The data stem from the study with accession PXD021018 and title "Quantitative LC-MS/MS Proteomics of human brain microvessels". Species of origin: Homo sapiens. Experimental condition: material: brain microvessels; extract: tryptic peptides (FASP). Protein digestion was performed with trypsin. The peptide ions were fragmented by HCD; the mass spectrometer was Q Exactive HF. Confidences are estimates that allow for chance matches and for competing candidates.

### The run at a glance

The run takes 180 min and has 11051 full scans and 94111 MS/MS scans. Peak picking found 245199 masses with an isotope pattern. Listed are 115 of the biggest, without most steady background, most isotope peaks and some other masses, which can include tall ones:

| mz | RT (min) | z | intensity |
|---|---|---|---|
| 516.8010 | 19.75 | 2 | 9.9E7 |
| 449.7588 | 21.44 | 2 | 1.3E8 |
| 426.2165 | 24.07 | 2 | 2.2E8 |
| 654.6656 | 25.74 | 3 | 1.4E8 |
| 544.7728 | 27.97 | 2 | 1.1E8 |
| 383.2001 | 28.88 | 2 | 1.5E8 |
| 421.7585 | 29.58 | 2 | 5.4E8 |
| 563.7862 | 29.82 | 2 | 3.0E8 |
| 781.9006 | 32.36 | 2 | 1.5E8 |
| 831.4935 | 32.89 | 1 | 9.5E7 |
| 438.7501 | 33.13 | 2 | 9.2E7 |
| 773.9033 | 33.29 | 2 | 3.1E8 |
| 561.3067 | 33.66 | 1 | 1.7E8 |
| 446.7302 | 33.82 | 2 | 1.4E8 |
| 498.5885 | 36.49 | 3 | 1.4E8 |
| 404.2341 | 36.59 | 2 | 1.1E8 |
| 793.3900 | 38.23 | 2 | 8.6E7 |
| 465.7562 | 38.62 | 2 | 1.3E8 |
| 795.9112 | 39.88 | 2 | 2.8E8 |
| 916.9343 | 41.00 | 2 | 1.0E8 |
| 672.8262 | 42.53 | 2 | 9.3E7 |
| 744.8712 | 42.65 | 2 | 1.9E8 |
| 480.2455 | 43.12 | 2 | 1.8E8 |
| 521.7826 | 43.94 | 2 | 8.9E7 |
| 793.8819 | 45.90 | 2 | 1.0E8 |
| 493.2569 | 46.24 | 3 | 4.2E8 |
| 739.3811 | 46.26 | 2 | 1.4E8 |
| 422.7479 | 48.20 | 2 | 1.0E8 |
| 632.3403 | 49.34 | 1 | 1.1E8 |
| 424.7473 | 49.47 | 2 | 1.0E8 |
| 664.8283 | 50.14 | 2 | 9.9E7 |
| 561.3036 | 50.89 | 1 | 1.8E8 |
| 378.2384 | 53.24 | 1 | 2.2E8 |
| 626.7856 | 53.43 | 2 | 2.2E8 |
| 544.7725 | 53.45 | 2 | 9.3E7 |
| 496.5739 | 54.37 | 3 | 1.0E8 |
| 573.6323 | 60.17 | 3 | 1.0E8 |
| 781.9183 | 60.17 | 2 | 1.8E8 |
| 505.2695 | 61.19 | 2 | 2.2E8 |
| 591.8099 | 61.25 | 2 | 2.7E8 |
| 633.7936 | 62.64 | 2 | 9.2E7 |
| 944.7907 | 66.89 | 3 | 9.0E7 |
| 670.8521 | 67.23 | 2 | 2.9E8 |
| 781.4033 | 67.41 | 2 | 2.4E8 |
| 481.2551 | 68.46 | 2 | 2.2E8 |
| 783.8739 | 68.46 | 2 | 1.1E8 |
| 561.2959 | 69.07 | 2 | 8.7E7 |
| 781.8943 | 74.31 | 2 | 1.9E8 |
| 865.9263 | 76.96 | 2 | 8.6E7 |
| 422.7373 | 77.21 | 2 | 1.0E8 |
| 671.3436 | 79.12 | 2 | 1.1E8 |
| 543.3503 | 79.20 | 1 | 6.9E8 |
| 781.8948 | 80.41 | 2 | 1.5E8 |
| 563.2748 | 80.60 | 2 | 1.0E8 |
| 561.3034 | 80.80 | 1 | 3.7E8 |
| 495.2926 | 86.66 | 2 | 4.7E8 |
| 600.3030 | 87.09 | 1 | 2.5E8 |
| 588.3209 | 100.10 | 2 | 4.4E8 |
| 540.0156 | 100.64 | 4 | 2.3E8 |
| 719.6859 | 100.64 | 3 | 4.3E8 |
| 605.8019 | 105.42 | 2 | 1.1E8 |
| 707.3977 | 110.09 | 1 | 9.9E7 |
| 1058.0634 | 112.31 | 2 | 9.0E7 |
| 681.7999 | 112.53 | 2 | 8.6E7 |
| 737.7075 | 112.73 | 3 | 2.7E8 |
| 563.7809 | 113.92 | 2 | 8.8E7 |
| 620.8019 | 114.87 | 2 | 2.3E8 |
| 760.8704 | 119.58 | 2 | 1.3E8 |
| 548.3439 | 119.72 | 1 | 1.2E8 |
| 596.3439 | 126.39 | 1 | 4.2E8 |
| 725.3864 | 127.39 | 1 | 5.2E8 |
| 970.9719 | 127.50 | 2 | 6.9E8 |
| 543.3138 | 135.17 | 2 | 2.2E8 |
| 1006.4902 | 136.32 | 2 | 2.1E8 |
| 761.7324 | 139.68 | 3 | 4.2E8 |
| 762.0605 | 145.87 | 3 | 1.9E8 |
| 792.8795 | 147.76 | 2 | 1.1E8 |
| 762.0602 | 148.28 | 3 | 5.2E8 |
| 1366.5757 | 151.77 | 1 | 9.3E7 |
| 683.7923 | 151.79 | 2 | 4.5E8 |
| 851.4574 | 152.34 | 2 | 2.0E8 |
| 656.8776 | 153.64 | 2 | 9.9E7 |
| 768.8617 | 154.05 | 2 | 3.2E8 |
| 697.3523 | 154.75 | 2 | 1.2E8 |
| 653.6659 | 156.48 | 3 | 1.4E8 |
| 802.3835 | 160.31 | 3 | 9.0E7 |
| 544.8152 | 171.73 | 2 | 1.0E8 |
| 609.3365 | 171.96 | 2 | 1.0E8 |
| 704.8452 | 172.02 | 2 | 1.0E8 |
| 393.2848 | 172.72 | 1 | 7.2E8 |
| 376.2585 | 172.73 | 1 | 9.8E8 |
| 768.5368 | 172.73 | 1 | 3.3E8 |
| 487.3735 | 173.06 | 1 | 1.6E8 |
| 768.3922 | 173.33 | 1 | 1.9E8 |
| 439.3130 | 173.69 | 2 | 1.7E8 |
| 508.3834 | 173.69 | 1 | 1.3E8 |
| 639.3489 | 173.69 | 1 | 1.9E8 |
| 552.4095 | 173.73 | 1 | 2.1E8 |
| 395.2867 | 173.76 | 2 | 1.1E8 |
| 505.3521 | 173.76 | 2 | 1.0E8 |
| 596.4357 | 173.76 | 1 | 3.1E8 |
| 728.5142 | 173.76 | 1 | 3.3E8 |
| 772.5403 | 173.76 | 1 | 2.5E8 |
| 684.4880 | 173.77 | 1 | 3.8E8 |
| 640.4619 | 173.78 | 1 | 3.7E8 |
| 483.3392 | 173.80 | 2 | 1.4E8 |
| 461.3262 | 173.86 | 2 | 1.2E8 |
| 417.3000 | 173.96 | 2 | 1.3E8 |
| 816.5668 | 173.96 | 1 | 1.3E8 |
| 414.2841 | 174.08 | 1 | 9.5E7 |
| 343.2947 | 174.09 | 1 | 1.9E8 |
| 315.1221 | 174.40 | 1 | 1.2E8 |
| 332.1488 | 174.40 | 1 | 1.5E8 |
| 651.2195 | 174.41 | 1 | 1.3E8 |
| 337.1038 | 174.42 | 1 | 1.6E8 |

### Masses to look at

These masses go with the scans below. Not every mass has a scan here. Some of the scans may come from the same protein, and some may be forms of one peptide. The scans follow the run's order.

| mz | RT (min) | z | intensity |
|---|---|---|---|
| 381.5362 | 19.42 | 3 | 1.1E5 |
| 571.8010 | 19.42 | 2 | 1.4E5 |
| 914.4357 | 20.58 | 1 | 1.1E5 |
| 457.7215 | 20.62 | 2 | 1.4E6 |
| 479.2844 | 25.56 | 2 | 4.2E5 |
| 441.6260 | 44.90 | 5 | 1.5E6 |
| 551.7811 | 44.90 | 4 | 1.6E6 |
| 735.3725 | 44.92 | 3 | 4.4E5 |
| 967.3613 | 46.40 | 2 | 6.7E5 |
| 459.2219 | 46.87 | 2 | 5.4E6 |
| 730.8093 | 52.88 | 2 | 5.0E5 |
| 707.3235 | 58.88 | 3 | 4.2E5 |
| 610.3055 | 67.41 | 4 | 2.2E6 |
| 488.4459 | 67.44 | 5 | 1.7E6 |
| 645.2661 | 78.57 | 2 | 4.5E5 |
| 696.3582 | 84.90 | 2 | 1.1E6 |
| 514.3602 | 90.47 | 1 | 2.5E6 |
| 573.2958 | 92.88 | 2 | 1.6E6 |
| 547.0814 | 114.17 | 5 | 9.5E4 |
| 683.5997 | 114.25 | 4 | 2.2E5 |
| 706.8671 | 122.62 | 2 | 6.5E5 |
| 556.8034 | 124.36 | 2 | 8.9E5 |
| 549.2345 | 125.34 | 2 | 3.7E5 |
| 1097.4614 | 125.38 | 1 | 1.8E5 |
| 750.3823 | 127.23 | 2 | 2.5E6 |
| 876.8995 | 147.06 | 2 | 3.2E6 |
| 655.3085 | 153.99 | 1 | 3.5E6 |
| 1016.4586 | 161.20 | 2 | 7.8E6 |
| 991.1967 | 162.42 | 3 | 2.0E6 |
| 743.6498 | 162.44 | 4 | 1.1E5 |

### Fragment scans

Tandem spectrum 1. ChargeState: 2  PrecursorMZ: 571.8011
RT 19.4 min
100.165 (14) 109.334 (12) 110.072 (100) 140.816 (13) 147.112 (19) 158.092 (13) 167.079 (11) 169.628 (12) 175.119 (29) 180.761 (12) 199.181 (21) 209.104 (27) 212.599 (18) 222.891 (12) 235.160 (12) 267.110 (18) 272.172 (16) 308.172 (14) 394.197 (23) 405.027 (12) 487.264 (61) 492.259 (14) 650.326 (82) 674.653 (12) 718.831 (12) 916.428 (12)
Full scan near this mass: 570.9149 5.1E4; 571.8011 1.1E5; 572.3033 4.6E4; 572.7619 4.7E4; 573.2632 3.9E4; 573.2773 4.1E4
Annotation: 175.119 [y1], 272.172 [y2], 487.264 [y5], 650.326 [y6], 394.197 [y7++], 916.428 [y8], 158.092 [y1-NH3], 199.181 [a2], 267.110 [EH internal], 110.072 [immonium H]
Hits:
1. LLEHYGGTPR 0.99
From: Nidogen-2 (NID2, Q14112)

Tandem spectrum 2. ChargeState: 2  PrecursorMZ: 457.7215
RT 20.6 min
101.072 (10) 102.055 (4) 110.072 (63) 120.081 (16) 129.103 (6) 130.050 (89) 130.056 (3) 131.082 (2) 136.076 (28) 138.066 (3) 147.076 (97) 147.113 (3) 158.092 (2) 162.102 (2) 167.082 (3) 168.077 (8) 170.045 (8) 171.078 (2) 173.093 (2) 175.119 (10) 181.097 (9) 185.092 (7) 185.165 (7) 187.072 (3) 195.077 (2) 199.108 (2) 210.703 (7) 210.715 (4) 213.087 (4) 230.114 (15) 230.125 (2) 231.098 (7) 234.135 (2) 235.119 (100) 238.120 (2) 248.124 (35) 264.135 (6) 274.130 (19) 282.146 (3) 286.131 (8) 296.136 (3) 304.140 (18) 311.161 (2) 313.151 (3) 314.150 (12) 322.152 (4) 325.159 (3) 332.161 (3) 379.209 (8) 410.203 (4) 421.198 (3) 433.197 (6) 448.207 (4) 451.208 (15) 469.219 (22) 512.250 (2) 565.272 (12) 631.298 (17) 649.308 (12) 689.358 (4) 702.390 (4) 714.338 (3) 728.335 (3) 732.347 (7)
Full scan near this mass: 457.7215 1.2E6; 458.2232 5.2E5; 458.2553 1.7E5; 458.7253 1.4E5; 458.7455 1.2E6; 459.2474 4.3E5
Annotation: 147.076 [y1], 248.124 [y2], 235.119 [b2], 322.152 [b3], 469.219 [b4], 130.050 [y1-NH3], 230.114 [y2-H2O], 231.098 [y2-NH3], 304.140 [b3-H2O], 451.208 [b4-H2O], 649.308 [b6-H2O], 325.159 [b6-H2O++], 167.082 [PS-H2O internal], 181.097 [PT-H2O internal], 185.092 [PS internal], 199.108 [PT internal], 314.150 [PSF-H2O internal], 332.161 [PSF internal], 101.072 [immonium Q], 110.072 [immonium H], 120.081 [immonium F]
Hits:
1. HPSFPTTQ 0.98
From: Nidogen-2 (NID2, Q14112)

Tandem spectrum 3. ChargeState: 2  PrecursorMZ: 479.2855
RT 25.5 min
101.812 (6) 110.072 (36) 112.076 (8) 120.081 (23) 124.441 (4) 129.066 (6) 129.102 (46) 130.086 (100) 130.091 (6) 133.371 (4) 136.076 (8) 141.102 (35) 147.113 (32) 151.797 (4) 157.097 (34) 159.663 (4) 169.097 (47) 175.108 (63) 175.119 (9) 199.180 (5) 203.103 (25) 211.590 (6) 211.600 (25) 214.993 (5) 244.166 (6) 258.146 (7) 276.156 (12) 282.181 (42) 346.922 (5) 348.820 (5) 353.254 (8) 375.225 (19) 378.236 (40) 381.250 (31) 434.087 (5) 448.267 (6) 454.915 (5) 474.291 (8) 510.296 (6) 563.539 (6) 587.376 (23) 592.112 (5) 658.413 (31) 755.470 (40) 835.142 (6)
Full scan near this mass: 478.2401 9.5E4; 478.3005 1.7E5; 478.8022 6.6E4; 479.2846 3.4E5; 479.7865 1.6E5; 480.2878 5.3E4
Annotation: 147.113 [y1], 276.156 [y2], 375.225 [y3], 474.291 [y4], 587.376 [y5], 658.413 [y6], 755.470 [y7], 378.236 [y7++], 203.103 [b2], 129.102 [y1-H2O], 130.086 [y1-NH3], 258.146 [y2-H2O], 175.108 [a2], 141.102 [PA-CO internal], 169.097 [PA internal], 282.181 [PAL internal], 381.250 [PALV internal]
Hits:
1. TTPALVVEK 0.99
From: Cytoplasmic dynein 1 light intermediate chain 2 (DYNC1LI2, O43237)

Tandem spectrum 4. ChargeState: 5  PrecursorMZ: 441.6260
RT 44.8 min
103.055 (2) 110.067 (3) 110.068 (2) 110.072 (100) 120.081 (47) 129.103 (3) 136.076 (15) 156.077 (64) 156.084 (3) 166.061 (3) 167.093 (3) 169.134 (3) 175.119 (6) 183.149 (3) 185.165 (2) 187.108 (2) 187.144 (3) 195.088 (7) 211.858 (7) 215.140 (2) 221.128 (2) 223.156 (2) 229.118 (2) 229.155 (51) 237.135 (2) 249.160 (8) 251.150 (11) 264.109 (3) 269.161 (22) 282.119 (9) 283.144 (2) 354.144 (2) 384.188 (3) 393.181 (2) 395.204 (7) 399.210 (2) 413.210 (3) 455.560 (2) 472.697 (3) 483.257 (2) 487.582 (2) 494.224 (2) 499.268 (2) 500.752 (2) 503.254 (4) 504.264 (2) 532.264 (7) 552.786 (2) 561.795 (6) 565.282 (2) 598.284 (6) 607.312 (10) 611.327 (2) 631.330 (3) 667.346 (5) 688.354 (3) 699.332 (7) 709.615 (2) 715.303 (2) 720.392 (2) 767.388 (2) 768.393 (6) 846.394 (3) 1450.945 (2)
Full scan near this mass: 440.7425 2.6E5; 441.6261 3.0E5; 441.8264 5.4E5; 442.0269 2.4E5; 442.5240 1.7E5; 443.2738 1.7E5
Annotation: 156.077 [y1], 269.161 [y2], 384.188 [y3], 483.257 [y4], 598.284 [y5], 699.332 [y6], 846.394 [y7], 187.108 [b2], 631.330 [b6], 561.795 [b11++], 611.327 [b12++], 251.150 [y2-H2O], 504.264 [b10-H2O++], 552.786 [b11-H2O++], 167.093 [GH-CO internal], 195.088 [GH internal], 229.118 [DL internal], 237.135 [HV internal], 264.109 [SGH-H2O internal], 282.119 [SGH internal], 395.204 [SGHL internal], 110.072 [immonium H], 120.081 [immonium F]
Hits:
1. VSGHLHVGHTPVHFTDVDLH 0.99
From: Nidogen-2 (NID2, Q14112)

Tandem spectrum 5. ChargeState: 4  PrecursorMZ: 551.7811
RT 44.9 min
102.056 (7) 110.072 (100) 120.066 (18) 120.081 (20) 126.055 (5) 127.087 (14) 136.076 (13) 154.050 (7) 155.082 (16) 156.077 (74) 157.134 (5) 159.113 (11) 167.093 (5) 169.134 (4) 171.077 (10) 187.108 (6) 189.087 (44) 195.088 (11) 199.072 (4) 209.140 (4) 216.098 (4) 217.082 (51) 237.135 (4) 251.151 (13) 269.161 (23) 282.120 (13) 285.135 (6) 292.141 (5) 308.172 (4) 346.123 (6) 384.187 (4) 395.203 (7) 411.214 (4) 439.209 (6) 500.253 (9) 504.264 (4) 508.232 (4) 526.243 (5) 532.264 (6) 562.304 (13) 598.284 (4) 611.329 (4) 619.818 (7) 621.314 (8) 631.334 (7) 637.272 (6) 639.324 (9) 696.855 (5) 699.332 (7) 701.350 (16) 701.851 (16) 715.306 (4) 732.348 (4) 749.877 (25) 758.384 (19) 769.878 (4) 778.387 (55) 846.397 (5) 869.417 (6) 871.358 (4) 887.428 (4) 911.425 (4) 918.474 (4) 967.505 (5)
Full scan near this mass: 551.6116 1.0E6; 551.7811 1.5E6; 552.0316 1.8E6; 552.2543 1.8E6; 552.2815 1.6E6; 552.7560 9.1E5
The same neutral mass as scan 4, in a different charge state and at about the same time. Shared peaks include scan 4's b6, b12++, y1, y2, y3, y5, y6 and y7.
Annotation: 156.077 [y1], 269.161 [y2], 384.187 [y3], 598.284 [y5], 699.332 [y6], 846.397 [y7], 187.108 [b2], 631.334 [b6], 611.329 [b12++], 251.151 [y2-H2O], 778.387 [y14-H2O++], 504.264 [b10-H2O++], 159.113 [a2], 167.093 [GH-CO internal], 189.087 [TD-CO internal], 195.088 [GH internal], 199.072 [TD-H2O internal], 209.140 [HV-CO internal], 217.082 [TD internal], 237.135 [HV internal], 282.120 [SGH internal], 285.135 [HF internal], 308.172 [GHL internal], 395.203 [SGHL internal], 110.072 [immonium H], 120.081 [immonium F]
Hits:
1. VSGHLHVGHTPVHFTDVDLH 0.90
From: Nidogen-2 (NID2, Q14112)

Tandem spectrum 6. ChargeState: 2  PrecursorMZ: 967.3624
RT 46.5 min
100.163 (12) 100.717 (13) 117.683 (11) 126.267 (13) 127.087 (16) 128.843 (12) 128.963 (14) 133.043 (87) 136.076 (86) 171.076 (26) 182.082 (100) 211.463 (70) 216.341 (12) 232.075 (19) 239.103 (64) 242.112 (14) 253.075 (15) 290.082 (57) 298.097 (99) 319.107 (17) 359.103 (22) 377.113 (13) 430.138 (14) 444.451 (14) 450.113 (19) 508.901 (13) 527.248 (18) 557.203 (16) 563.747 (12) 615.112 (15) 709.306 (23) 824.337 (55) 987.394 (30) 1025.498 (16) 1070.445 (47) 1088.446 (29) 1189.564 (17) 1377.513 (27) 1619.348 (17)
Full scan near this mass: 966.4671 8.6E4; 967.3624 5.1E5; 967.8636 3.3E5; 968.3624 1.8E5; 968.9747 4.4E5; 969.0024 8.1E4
Annotation: 182.082 [y1], 239.103 [y2], 557.203 [y5], 298.097 [b2], 709.306 [b7], 824.337 [b8], 987.394 [b9], 1088.446 [b10], 1377.513 [b12], 1070.445 [b10-H2O], 133.043 [a1], 232.075 [C[Carbamidomethyl]A internal], 290.082 [C[Carbamidomethyl]E internal], 319.107 [C[Carbamidomethyl]AS internal], 450.113 [C[Carbamidomethyl]EC[Carbamidomethyl] internal], 527.248 [PGTGVD internal], 136.076 [immonium Y]
Hits:
1. C[Carbamidomethyl]HPGTGVDYTC[Carbamidomethyl]EC[Carbamidomethyl]ASGY 0.99
From: Nidogen-2 (NID2, Q14112)

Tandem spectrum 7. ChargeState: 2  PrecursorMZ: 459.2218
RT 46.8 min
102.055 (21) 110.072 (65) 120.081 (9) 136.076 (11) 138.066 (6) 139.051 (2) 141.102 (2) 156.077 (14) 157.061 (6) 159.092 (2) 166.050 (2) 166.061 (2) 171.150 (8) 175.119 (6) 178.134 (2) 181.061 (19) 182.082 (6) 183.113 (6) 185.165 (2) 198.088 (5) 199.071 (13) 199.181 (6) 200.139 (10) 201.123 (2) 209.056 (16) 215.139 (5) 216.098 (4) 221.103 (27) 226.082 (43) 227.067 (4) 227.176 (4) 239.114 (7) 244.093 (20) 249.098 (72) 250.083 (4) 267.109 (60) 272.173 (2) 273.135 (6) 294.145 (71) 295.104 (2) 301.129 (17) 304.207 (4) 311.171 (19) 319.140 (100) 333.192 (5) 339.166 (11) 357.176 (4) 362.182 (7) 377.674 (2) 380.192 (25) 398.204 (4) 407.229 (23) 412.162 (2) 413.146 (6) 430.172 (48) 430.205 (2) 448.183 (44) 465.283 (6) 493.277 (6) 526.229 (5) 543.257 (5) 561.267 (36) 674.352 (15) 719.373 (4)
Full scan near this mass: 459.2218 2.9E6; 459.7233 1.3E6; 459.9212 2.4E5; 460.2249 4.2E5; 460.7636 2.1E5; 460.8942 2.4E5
Annotation: 182.082 [y1], 319.140 [y2], 448.183 [y3], 561.267 [y4], 674.352 [y5], 244.093 [b2], 357.176 [b3], 301.129 [y2-H2O], 430.172 [y3-H2O], 543.257 [y4-H2O], 226.082 [b2-H2O], 227.067 [b2-NH3], 339.166 [b3-H2O], 102.055 [a1], 216.098 [a2], 199.181 [LL-CO internal], 227.176 [LL internal], 239.114 [EH-CO internal], 249.098 [EH-H2O internal], 267.109 [EH internal], 362.182 [LEH-H2O internal], 380.192 [LEH internal], 493.277 [LLEH internal], 110.072 [immonium H], 136.076 [immonium Y]
Hits:
1. ENLLEHY 0.98
From: Nidogen-2 (NID2, Q14112)

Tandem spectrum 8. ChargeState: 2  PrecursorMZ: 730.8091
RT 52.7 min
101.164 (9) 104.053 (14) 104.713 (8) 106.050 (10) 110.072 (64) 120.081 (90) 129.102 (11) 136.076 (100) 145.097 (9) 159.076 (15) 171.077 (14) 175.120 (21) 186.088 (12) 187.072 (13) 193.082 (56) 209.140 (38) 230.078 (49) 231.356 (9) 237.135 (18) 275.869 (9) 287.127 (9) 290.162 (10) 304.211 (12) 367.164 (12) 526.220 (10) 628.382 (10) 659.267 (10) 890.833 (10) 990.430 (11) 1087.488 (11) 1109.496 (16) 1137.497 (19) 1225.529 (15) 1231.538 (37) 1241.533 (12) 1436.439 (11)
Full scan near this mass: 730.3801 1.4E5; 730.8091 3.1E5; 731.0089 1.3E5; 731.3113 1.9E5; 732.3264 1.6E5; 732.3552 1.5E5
Annotation: 106.050 [y1], 193.082 [y2], 1087.488 [y9], 1231.538 [y11], 230.078 [b2], 990.430 [b9], 1137.497 [b10], 1109.496 [a10], 159.076 [SA internal], 104.053 [immonium M], 120.081 [immonium F], 136.076 [immonium Y]
Hits:
1. NDGSAERPYFMSS 0.99
From: Choline transporter-like protein 2 (SLC44A2, Q8IWA5)

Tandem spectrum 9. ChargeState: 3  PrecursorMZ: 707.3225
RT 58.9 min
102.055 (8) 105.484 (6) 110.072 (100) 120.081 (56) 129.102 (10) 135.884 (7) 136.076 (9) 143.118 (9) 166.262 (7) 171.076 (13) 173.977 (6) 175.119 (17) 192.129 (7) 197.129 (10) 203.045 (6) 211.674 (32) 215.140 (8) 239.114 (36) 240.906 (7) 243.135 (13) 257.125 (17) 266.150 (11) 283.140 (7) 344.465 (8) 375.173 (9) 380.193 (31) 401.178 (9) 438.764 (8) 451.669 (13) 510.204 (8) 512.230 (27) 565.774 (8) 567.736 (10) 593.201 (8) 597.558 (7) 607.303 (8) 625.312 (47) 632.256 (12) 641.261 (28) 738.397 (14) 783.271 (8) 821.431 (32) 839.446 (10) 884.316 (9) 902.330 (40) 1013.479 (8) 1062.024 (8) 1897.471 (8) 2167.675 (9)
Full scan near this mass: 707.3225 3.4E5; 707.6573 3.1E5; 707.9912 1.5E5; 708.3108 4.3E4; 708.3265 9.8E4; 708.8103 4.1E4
Annotation: 257.125 [y2], 401.178 [y4], 902.330 [y8], 451.669 [y8++], 641.261 [y12++], 239.114 [b2], 512.230 [b4], 625.312 [b5], 738.397 [b6], 839.446 [b7], 102.055 [y1-H2O], 884.316 [y8-H2O], 632.256 [y12-H2O++], 607.303 [b5-H2O], 821.431 [b7-H2O], 197.129 [IT-H2O internal], 215.140 [IT internal], 266.150 [PPA internal], 283.140 [PAN internal], 375.173 [TC[Carbamidomethyl]I internal], 380.193 [PPAN internal], 110.072 [immonium H]
Hits:
1. HTC[Carbamidomethyl]ILITPPANPC[Carbamidomethyl]EDGSHT 0.90
From: Nidogen-2 (NID2, Q14112)

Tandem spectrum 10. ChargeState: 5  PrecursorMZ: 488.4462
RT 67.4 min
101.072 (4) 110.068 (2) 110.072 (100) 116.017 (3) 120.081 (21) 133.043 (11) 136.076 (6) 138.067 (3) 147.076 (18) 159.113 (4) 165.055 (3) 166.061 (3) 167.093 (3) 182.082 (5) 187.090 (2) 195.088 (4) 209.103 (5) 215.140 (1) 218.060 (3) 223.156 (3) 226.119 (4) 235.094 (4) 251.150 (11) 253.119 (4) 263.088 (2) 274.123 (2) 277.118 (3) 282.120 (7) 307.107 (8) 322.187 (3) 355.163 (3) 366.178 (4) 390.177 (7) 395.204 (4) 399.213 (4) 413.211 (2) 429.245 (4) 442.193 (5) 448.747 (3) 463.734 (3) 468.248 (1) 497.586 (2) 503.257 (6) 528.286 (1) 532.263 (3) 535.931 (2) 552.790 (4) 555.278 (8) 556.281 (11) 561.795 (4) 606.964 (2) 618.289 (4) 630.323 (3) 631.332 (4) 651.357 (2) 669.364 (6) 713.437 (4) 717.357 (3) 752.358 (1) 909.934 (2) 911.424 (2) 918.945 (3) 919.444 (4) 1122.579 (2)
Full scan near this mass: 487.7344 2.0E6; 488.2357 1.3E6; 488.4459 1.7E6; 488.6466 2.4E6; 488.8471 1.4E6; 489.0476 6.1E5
Against scan 5, the neutral mass is about 234.10 Da heavier. Recurring here: that scan's b6. Moved by the same mass: scan 5's y1 to 390.177 (y3 here), y2 to 503.257 (y4 here), y3 to 618.289 (y5 here).
Annotation: 182.082 [y1], 253.119 [y2], 390.177 [y3], 503.257 [y4], 618.289 [y5], 717.357 [y6], 631.332 [b6], 1122.579 [b11], 561.795 [b11++], 226.119 [b3-H2O], 552.790 [b11-H2O++], 159.113 [a2], 167.093 [GH-CO internal], 195.088 [GH internal], 209.103 [HA internal], 223.156 [HL-CO internal], 251.150 [HL internal], 282.120 [SGH internal], 322.187 [LHA internal], 366.178 [DLH internal], 395.204 [SGHL internal], 110.072 [immonium H], 120.081 [immonium F], 136.076 [immonium Y]
Hits:
1. VSGHLHVGHTPVHFTDVDLHAY 0.90
From: Nidogen-2 (NID2, Q14112)

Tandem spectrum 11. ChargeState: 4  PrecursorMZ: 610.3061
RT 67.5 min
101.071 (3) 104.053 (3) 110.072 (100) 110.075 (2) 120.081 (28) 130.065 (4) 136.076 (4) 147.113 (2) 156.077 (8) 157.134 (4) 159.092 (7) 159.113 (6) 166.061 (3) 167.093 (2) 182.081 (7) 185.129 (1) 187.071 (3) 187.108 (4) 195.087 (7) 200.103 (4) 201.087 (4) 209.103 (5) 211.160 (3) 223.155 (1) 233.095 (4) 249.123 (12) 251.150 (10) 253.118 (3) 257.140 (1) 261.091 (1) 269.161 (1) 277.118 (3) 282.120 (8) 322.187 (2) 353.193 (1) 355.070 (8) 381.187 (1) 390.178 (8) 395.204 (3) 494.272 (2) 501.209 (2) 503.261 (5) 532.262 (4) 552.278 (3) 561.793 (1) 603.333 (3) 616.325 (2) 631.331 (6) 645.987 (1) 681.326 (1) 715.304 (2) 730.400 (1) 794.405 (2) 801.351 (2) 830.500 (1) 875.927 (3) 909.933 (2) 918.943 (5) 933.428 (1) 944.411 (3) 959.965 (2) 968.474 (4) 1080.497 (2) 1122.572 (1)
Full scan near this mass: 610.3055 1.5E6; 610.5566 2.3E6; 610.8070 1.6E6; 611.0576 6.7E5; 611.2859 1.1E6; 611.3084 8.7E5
Same neutral mass as scan 10, at another charge and at about the same time. The peaks in common include that scan's b6, b11, b11++, y1, y2, y3 and y4.
Annotation: 182.081 [y1], 253.118 [y2], 390.178 [y3], 503.261 [y4], 933.428 [y8], 1080.497 [y9], 187.108 [b2], 381.187 [b4], 494.272 [b5], 631.331 [b6], 730.400 [b7], 1122.572 [b11], 561.793 [b11++], 968.474 [b18++], 645.987 [b18+++], 159.113 [a2], 353.193 [a4], 603.333 [a6], 167.093 [GH-CO internal], 195.087 [GH internal], 209.103 [HA internal], 223.155 [HL-CO internal], 249.123 [FT internal], 251.150 [HL internal], 282.120 [SGH internal], 322.187 [LHA internal], 395.204 [SGHL internal], 501.209 [HFTD internal], 110.072 [immonium H], 120.081 [immonium F], 136.076 [immonium Y]
Hits:
1. VSGHLHVGHTPVHFTDVDLHAY 0.99
From: Nidogen-2 (NID2, Q14112)

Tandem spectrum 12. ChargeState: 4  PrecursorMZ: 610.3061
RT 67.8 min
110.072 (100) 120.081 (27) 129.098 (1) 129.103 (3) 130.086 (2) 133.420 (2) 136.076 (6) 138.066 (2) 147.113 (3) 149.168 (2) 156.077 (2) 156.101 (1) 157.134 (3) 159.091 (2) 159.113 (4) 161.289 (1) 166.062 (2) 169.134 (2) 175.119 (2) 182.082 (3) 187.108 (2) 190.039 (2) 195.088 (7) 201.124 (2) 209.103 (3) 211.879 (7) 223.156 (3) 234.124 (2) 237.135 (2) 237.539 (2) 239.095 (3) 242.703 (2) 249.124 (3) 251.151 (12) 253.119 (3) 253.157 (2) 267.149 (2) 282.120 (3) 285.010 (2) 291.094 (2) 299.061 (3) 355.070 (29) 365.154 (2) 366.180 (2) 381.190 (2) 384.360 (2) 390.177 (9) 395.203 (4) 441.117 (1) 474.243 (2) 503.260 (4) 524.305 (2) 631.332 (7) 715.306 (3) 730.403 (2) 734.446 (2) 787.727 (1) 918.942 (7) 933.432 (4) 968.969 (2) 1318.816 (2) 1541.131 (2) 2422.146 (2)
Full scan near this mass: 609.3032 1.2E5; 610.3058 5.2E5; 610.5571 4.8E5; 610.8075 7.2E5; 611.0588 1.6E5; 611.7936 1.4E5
The same precursor as scan 11 and at about the same time. The peaks in common include that scan's b4, b6, b7, y1, y2, y3, y4 and y8.
Annotation: 182.082 [y1], 253.119 [y2], 390.177 [y3], 503.260 [y4], 933.432 [y8], 187.108 [b2], 381.190 [b4], 631.332 [b6], 730.403 [b7], 159.113 [a2], 195.088 [GH internal], 209.103 [HA internal], 223.156 [HL-CO internal], 237.135 [HV internal], 249.124 [FT internal], 251.151 [HL internal], 282.120 [SGH internal], 366.180 [DLH internal], 395.203 [SGHL internal], 110.072 [immonium H], 120.081 [immonium F], 136.076 [immonium Y]
Hits:
1. VSGHLHVGHTPVHFTDVDLHAY 0.90
From: Nidogen-2 (NID2, Q14112)

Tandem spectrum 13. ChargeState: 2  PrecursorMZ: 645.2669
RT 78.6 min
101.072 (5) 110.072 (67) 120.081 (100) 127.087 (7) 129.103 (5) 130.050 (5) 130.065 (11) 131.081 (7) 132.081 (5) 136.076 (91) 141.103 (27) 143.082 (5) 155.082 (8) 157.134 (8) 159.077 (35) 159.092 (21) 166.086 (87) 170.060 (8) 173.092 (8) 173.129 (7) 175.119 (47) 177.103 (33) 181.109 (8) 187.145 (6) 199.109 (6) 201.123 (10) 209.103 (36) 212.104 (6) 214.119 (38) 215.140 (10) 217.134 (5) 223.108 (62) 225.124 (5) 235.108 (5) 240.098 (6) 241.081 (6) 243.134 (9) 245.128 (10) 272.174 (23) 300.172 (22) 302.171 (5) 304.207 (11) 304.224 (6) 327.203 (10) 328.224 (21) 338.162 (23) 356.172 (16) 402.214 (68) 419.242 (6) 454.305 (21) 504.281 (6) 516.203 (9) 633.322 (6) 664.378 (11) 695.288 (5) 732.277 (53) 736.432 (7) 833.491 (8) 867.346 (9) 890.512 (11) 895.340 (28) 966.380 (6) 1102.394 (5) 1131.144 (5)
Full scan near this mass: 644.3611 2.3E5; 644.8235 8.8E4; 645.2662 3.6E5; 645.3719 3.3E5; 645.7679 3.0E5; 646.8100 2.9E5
Annotation: 166.086 [y1], 223.108 [y2], 209.103 [b2], 356.172 [b3], 516.203 [b4], 732.277 [b6], 895.340 [b7], 966.380 [b8], 338.162 [b3-H2O], 181.109 [a2], 867.346 [a7], 131.081 [TG-CO internal], 155.082 [AT-H2O internal], 159.077 [TG internal], 173.092 [AT internal], 235.108 [YA internal], 110.072 [immonium H], 120.081 [immonium F], 136.076 [immonium Y]
Hits:
1. HAFC[Carbamidomethyl]TDYATGF 0.99
From: Nidogen-2 (NID2, Q14112)

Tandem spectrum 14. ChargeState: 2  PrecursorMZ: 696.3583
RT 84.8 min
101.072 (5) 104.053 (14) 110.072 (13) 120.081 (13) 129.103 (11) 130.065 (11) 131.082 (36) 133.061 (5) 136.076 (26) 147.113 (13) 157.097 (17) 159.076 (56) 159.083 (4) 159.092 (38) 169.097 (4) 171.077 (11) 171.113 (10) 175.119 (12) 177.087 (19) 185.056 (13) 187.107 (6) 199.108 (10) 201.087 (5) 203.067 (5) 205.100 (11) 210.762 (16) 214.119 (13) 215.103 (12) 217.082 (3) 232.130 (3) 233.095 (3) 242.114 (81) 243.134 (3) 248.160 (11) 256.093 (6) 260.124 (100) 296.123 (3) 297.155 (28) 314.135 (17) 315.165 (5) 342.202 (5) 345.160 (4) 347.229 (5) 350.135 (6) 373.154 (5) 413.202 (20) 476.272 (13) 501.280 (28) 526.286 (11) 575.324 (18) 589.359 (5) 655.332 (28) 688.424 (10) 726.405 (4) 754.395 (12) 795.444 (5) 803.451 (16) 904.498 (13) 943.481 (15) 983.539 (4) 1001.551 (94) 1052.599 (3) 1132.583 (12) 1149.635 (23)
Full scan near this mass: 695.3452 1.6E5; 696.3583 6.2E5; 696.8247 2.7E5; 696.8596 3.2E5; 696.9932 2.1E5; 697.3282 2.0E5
Annotation: 147.113 [y1], 248.160 [y2], 347.229 [y3], 476.272 [y4], 589.359 [y5], 688.424 [y6], 803.451 [y7], 904.498 [y8], 1001.551 [y9], 501.280 [y9++], 1132.583 [y10], 159.076 [b2], 260.124 [b3], 129.103 [y1-H2O], 983.539 [y9-H2O], 242.114 [b3-H2O], 373.154 [b4-H2O], 131.082 [a2], 232.130 [a3], 171.113 [PT-CO internal], 187.107 [DV-CO internal], 199.108 [PT internal], 205.100 [TM-CO internal], 215.103 [DV internal], 217.082 [TD internal], 233.095 [TM internal], 243.134 [LE internal], 296.123 [PTD-H2O internal], 314.135 [PTD internal], 342.202 [VLE internal], 413.202 [PTDV internal], 526.286 [PTDVL internal], 655.332 [PTDVLE internal], 104.053 [immonium M]
Hits:
1. SATMPTDVLEVTK 0.99
From: Eukaryotic initiation factor 4A-II (EIF4A2, Q14240)

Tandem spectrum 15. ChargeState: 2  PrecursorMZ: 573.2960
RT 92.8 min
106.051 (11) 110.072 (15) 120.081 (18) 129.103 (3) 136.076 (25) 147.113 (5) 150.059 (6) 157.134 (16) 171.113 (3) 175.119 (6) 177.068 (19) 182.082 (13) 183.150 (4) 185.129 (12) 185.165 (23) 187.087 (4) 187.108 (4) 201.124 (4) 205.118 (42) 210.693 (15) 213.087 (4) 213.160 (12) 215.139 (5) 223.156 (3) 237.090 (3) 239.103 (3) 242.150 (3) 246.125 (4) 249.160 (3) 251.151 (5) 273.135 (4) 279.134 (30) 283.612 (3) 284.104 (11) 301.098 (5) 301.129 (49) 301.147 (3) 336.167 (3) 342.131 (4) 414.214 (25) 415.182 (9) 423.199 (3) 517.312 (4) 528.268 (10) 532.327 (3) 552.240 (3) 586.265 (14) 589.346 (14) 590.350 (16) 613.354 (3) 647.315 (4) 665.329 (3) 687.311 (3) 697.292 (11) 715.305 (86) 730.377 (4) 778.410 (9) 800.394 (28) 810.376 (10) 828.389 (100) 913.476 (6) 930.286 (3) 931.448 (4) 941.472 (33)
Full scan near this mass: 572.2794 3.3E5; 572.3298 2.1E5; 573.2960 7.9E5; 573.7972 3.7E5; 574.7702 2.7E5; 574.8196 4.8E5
Annotation: 106.051 [y1], 205.118 [y2], 301.129 [b2], 414.214 [b3], 586.265 [b5], 715.305 [b6], 828.389 [b7], 941.472 [b8], 187.108 [y2-H2O], 697.292 [b6-H2O], 810.376 [b7-H2O], 273.135 [a2], 687.311 [a6], 800.394 [a7], 913.476 [a8], 171.113 [IG internal], 185.165 [LV-CO internal], 213.160 [LV internal], 223.156 [HI-CO internal], 251.151 [HI internal], 415.182 [IGDE internal], 423.199 [HIGD internal], 110.072 [immonium H], 136.076 [immonium Y]
Hits:
1. YHIGDEILVS 0.99
From: Transforming growth factor-beta-induced protein ig-h3 (TGFBI, Q15582)

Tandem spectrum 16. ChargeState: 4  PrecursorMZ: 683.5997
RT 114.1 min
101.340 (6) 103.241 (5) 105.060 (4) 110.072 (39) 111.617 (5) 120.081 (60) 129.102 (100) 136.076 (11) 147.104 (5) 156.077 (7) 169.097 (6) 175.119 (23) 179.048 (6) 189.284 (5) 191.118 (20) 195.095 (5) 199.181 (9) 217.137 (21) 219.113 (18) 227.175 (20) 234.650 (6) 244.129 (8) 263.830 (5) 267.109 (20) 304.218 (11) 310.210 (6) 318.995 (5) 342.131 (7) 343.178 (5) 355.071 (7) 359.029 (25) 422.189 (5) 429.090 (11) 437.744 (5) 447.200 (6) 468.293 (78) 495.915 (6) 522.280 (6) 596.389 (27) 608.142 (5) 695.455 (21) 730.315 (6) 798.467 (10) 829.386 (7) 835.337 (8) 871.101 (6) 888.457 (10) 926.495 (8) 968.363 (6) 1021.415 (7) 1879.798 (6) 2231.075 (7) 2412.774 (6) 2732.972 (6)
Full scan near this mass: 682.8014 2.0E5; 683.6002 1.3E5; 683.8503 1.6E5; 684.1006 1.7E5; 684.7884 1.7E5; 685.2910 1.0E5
Annotation: 175.119 [y1], 468.293 [y4], 234.650 [y4++], 596.389 [y5], 695.455 [y6], 267.109 [b2], 730.315 [b6], 829.386 [b7], 342.131 [PED internal], 110.072 [immonium H], 120.081 [immonium F], 136.076 [immonium Y]
Hits:
1. HENFTTVKPEDAYEDFIVKPPVR 0.90
From: Cytoplasmic dynein 1 light intermediate chain 2 (DYNC1LI2, O43237)

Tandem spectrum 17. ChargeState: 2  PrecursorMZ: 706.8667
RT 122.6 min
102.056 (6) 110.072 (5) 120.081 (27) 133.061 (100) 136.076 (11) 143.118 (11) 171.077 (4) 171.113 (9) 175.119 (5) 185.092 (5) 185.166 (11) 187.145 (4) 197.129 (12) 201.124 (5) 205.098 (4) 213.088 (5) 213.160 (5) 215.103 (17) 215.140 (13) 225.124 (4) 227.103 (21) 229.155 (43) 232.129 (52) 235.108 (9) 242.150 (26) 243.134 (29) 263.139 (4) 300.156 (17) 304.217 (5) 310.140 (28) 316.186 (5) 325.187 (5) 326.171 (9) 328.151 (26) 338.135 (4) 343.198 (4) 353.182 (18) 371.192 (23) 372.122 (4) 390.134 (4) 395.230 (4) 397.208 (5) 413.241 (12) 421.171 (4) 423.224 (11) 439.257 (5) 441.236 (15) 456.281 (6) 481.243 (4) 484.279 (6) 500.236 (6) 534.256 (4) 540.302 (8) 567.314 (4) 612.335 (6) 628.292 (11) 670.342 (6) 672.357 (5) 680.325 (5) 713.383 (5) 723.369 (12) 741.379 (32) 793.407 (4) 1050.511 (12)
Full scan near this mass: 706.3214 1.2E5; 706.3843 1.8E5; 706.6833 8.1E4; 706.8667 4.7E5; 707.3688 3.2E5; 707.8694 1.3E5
Annotation: 133.061 [y1], 232.129 [y2], 672.357 [y6], 242.150 [b3], 371.192 [b4], 484.279 [b5], 612.335 [b7], 741.379 [b8], 215.103 [y2-NH3], 353.182 [b4-H2O], 723.369 [b8-H2O], 1050.511 [b11-H2O], 343.198 [a4], 456.281 [a5], 713.383 [a8], 300.156 [GLE internal], 310.140 [PET-H2O internal], 328.151 [PET internal], 413.241 [GLEL internal], 441.236 [PETI internal], 540.302 [PETIV internal], 102.056 [immonium E]
Hits:
1. AGLELGAEPETIVN 0.99
From: Nidogen-2 (NID2, Q14112)

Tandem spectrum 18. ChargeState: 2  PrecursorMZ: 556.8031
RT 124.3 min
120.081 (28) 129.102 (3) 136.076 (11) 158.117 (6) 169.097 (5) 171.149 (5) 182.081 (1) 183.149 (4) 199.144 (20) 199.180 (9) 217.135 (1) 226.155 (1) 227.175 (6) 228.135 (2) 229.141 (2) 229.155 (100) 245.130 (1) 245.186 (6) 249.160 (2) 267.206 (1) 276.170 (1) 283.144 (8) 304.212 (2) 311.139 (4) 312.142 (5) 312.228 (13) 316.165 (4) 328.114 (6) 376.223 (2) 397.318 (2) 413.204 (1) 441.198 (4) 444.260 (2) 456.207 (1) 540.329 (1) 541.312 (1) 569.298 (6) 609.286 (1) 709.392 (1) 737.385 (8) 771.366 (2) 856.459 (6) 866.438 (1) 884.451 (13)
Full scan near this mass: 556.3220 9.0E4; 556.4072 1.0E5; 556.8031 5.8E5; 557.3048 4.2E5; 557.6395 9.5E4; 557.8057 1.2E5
Annotation: 229.155 [y2], 376.223 [y3], 226.155 [b2], 456.207 [b4], 569.298 [b5], 737.385 [b7], 884.451 [b8], 866.438 [b8-H2O], 709.392 [a7], 856.459 [a8], 169.097 [PA internal], 217.135 [FP-CO internal], 245.130 [FP internal], 316.165 [PAF internal], 328.114 [PDD internal], 441.198 [PDDL internal], 609.286 [PDDLPA internal], 120.081 [immonium F]
Hits:
1. KPDDLPAFPL 0.99
From: Choline transporter-like protein 2 (SLC44A2, Q8IWA5)

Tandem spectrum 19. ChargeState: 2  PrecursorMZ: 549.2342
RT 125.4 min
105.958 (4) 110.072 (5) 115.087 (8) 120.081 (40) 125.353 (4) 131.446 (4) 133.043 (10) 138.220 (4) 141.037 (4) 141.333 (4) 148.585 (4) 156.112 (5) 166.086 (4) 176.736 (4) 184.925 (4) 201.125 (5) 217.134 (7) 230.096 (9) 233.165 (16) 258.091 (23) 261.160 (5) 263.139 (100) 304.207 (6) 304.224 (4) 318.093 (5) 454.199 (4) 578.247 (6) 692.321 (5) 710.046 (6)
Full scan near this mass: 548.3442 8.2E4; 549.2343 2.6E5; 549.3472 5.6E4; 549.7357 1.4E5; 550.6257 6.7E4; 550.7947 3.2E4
Annotation: 166.086 [y1], 263.139 [y2], 261.160 [b2], 578.247 [b5], 233.165 [a2], 230.096 [PC[Carbamidomethyl]-CO internal], 258.091 [PC[Carbamidomethyl] internal], 318.093 [DDS internal], 120.081 [immonium F], 133.043 [immonium C(cam)]
Hits:
1. IFDDSPC[Carbamidomethyl]PF 0.98
From: Choline transporter-like protein 2 (SLC44A2, Q8IWA5)

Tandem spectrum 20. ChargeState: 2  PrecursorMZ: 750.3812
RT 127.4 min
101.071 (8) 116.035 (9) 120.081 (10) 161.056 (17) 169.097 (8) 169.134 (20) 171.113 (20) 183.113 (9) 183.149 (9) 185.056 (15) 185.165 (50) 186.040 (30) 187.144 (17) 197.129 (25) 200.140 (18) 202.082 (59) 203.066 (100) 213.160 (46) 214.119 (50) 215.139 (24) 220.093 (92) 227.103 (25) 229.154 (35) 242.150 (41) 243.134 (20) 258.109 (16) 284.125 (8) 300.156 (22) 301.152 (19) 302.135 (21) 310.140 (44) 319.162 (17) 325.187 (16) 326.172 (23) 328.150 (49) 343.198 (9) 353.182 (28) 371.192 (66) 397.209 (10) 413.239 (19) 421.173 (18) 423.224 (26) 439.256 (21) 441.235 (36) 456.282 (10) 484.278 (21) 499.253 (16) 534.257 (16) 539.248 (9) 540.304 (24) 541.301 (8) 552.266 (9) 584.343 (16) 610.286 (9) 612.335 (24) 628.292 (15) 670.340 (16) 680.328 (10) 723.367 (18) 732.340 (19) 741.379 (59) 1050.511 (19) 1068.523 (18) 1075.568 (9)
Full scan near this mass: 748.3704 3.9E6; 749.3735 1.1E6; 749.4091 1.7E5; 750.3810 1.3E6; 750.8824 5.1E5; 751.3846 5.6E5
Compared with scan 17, this peptide measures about 87.03 Da heavier. Shared peaks include scan 17's b3, b4, b5, b7 and b8. Moved by the same mass: scan 17's y1 to 220.093 (y2 here), y2 to 319.162 (y3 here).
Annotation: 220.093 [y2], 319.162 [y3], 242.150 [b3], 371.192 [b4], 484.278 [b5], 541.301 [b6], 612.335 [b7], 741.379 [b8], 1068.523 [b11], 202.082 [y2-H2O], 203.066 [y2-NH3], 301.152 [y3-H2O], 302.135 [y3-NH3], 353.182 [b4-H2O], 723.367 [b8-H2O], 1050.511 [b11-H2O], 101.071 [a2], 343.198 [a4], 456.282 [a5], 584.343 [a7], 258.109 [GAE internal], 300.156 [GLE internal], 310.140 [PET-H2O internal], 328.150 [PET internal], 413.239 [GLEL internal], 441.235 [PETI internal], 540.304 [PETIV internal]
Hits:
1. AGLELGAEPETIVNS 0.99
From: Nidogen-2 (NID2, Q14112)

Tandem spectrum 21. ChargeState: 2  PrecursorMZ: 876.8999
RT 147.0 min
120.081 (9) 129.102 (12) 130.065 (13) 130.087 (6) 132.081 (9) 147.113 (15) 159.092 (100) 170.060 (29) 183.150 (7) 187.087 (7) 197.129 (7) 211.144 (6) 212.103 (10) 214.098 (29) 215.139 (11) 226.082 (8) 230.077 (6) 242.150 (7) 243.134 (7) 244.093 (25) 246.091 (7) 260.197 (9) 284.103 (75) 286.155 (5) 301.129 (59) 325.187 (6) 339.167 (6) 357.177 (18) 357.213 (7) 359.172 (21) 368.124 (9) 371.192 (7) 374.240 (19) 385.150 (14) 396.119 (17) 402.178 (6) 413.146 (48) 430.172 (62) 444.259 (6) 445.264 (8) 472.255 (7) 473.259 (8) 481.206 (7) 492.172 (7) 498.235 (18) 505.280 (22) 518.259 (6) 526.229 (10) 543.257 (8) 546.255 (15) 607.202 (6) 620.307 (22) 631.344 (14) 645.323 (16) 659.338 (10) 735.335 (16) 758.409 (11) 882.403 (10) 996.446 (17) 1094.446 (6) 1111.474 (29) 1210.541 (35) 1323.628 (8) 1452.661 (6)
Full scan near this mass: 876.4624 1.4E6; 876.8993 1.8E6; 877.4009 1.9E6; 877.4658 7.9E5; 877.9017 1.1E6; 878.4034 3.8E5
Annotation: 147.113 [y1], 260.197 [y2], 374.240 [y3], 505.280 [y4], 620.307 [y5], 735.335 [y6], 882.403 [y7], 996.446 [y8], 1111.474 [y9], 1210.541 [y10], 1323.628 [y11], 1452.661 [y12], 301.129 [b2], 430.172 [b3], 543.257 [b4], 129.102 [y1-H2O], 130.087 [y1-NH3], 357.213 [y3-NH3], 1094.446 [y9-NH3], 284.103 [b2-NH3], 413.146 [b3-NH3], 526.229 [b4-NH3], 402.178 [a3], 215.139 [EI-CO internal], 226.082 [NE-H2O internal], 230.077 [DN internal], 243.134 [EI internal], 244.093 [NE internal], 246.091 [MN internal], 339.167 [NEI-H2O internal], 357.177 [NEI internal], 492.172 [DNFD internal], 120.081 [immonium F], 159.092 [immonium W]
Hits:
1. WNEIVDNFDDMNLK 0.99
From: Eukaryotic initiation factor 4A-II (EIF4A2, Q14240)

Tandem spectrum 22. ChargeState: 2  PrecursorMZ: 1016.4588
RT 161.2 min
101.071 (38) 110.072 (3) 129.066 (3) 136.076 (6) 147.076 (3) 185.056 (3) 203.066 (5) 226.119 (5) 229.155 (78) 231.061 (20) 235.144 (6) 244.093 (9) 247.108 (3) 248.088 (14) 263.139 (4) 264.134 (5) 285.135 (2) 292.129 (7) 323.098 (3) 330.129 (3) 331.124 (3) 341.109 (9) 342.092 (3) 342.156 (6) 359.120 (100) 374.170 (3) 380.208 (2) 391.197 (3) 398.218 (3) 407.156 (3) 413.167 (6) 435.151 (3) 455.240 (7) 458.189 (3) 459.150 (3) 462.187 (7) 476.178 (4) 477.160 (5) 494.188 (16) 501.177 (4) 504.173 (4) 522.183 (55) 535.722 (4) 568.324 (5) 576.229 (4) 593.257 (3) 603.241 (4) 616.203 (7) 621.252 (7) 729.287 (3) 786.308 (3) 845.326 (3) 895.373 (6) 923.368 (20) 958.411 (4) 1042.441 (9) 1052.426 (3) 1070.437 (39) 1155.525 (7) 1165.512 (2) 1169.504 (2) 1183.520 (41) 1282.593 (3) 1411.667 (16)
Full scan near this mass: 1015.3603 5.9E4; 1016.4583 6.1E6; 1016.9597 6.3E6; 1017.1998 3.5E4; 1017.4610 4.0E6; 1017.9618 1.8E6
Annotation: 229.155 [y2], 1411.667 [y12], 231.061 [b2], 359.120 [b3], 522.183 [b4], 621.252 [b5], 341.109 [b3-H2O], 342.092 [b3-NH3], 504.173 [b4-H2O], 603.241 [b5-H2O], 203.066 [a2], 331.124 [a3], 494.188 [a4], 593.257 [a5], 226.119 [PQ internal], 235.144 [YV-CO internal], 244.093 [DQ internal], 263.139 [YV internal], 264.134 [QY-CO internal], 285.135 [HF internal], 292.129 [QY internal], 342.156 [GHF internal], 391.197 [QYV internal], 398.218 [HFI internal], 407.156 [DQY internal], 455.240 [LGHF internal], 501.177 [PQC[Carbamidomethyl]D internal], 616.203 [PQC[Carbamidomethyl]DD internal], 729.287 [PQC[Carbamidomethyl]DDL internal], 101.071 [immonium Q], 110.072 [immonium H], 136.076 [immonium Y]
Hits:
1. DDQYVPQC[Carbamidomethyl]DDLGHFIPL 0.80
From: Nidogen-2 (NID2, Q14112), if the peptide is right

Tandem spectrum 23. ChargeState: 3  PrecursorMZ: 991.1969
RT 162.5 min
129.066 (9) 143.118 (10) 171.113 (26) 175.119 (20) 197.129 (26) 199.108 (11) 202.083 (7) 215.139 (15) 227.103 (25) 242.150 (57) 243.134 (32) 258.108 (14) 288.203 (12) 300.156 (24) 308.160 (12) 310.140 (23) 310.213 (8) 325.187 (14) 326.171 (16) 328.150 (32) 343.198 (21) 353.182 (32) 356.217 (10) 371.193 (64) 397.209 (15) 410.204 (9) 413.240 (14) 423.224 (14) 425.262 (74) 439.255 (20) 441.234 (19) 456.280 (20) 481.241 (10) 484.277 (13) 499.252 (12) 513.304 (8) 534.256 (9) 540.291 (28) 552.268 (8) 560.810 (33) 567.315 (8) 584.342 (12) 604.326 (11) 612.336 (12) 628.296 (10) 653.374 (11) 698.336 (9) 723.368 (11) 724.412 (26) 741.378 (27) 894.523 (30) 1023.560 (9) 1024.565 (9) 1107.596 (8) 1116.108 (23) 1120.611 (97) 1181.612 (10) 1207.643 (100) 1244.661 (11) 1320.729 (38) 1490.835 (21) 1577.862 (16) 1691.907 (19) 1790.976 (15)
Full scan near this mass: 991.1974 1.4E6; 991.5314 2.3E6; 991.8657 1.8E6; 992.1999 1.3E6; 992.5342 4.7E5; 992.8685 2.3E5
Relative to scan 20, this peptide measures about 1471.82 Da heavier. Shared peaks include scan 20's b3, b4, b5, b7 and b8. Shifted by that mass: that scan's y2 to 1691.907 (y16 here), y3 to 1790.976 (y17 here).
Annotation: 175.119 [y1], 288.203 [y2], 425.262 [y3], 540.291 [y4], 653.374 [y5], 724.412 [y6], 894.523 [y8], 1023.560 [y9], 1120.611 [y10], 560.810 [y10++], 1207.643 [y11], 604.326 [y11++], 1320.729 [y12], 1490.835 [y14], 1577.862 [y15], 1691.907 [y16], 1790.976 [y17], 1116.108 [y21++], 1244.661 [y24++], 129.066 [b2], 242.150 [b3], 371.193 [b4], 484.277 [b5], 612.336 [b7], 741.378 [b8], 1181.612 [b12], 1107.596 [y21-NH3++], 353.182 [b4-H2O], 723.368 [b8-H2O], 343.198 [a4], 456.280 [a5], 584.342 [a7], 143.118 [GL-CO internal], 171.113 [GL internal], 197.129 [TI-H2O internal], 199.108 [EP-CO internal], 202.083 [NS internal], 215.139 [TI internal], 227.103 [EP internal], 243.134 [LE internal], 258.108 [GAE internal], 300.156 [GLE internal], 310.140 [PET-H2O internal], 328.150 [PET internal], 356.217 [LEL internal], 397.209 [PEGL internal], 413.240 [GLEL internal], 441.234 [PETI internal], 1024.565 [y9 isotope]
Hits:
1. AGLELGAEPETIVNSGLISPEGLAIDHIR 0.99
From: Nidogen-2 (NID2, Q14112)

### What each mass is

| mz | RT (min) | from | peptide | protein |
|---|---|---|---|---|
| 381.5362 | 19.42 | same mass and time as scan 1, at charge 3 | LLEHYGGTPR | NID2 |
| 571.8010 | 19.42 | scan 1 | LLEHYGGTPR | NID2 |
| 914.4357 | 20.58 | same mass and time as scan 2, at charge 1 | HPSFPTTQ | NID2 |
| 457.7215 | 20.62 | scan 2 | HPSFPTTQ | NID2 |
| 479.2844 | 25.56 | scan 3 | TTPALVVEK | DYNC1LI2 |
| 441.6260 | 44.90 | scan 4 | VSGHLHVGHTPVHFTDVDLH | NID2 |
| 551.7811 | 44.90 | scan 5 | VSGHLHVGHTPVHFTDVDLH | NID2 |
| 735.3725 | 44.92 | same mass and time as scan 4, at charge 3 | VSGHLHVGHTPVHFTDVDLH | NID2 |
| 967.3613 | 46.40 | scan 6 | C[Carbamidomethyl]HPGTGVDYTC[Carbamidomethyl]EC[Carbamidomethyl]ASGY | NID2 |
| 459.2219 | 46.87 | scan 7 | ENLLEHY | NID2 |
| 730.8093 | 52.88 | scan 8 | NDGSAERPYFMSS | SLC44A2 |
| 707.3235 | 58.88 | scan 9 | HTC[Carbamidomethyl]ILITPPANPC[Carbamidomethyl]EDGSHT | NID2 |
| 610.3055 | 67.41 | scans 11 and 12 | VSGHLHVGHTPVHFTDVDLHAY | NID2 |
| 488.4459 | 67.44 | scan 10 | VSGHLHVGHTPVHFTDVDLHAY | NID2 |
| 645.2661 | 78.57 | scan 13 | HAFC[Carbamidomethyl]TDYATGF | NID2 |
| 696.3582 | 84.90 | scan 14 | SATMPTDVLEVTK | EIF4A2 |
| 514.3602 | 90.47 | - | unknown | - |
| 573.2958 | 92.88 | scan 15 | YHIGDEILVS | TGFBI |
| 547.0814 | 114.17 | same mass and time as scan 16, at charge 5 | HENFTTVKPEDAYEDFIVKPPVR | DYNC1LI2 |
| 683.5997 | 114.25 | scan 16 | HENFTTVKPEDAYEDFIVKPPVR | DYNC1LI2 |
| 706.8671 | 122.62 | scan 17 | AGLELGAEPETIVN | NID2 |
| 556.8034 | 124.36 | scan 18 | KPDDLPAFPL | SLC44A2 |
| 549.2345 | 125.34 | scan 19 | IFDDSPC[Carbamidomethyl]PF | SLC44A2 |
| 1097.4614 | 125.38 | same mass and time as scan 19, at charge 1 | IFDDSPC[Carbamidomethyl]PF | SLC44A2 |
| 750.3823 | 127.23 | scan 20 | AGLELGAEPETIVNS | NID2 |
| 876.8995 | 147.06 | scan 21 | WNEIVDNFDDMNLK | EIF4A2 |
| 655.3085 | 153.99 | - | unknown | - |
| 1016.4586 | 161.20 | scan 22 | DDQYVPQC[Carbamidomethyl]DDLGHFIPL (uncertain) | NID2, if the peptide is right |
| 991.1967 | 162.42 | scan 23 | AGLELGAEPETIVNSGLISPEGLAIDHIR | NID2 |
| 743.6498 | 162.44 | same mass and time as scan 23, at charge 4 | AGLELGAEPETIVNSGLISPEGLAIDHIR | NID2 |

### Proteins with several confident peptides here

- Scans 1, 2, 4, 5, 6, 7, 9, 10, 11, 12, 13, 17, 20 and 23: 11 peptides of Nidogen-2 (NID2, Q14112). These scans cover residues 498-508, 536-557, 715-722, 776-792, 840-858, 1024-1035 and 1169-1197 of its 1375 residues. Scan 22 may belong here too.
- Scans 3 and 16: 2 peptides of Cytoplasmic dynein 1 light intermediate chain 2 (DYNC1LI2, O43237). These scans cover residues 297-305 and 324-346 of its 492 residues.
- Scans 8, 18 and 19: 3 peptides of Choline transporter-like protein 2 (SLC44A2, Q8IWA5). These scans cover residues 395-403, 481-490 and 678-690 of its 706 residues.
- Scans 14 and 21: 2 peptides of Eukaryotic initiation factor 4A-II (EIF4A2, Q14240). These scans cover residues 28-41 and 214-226 of its 407 residues.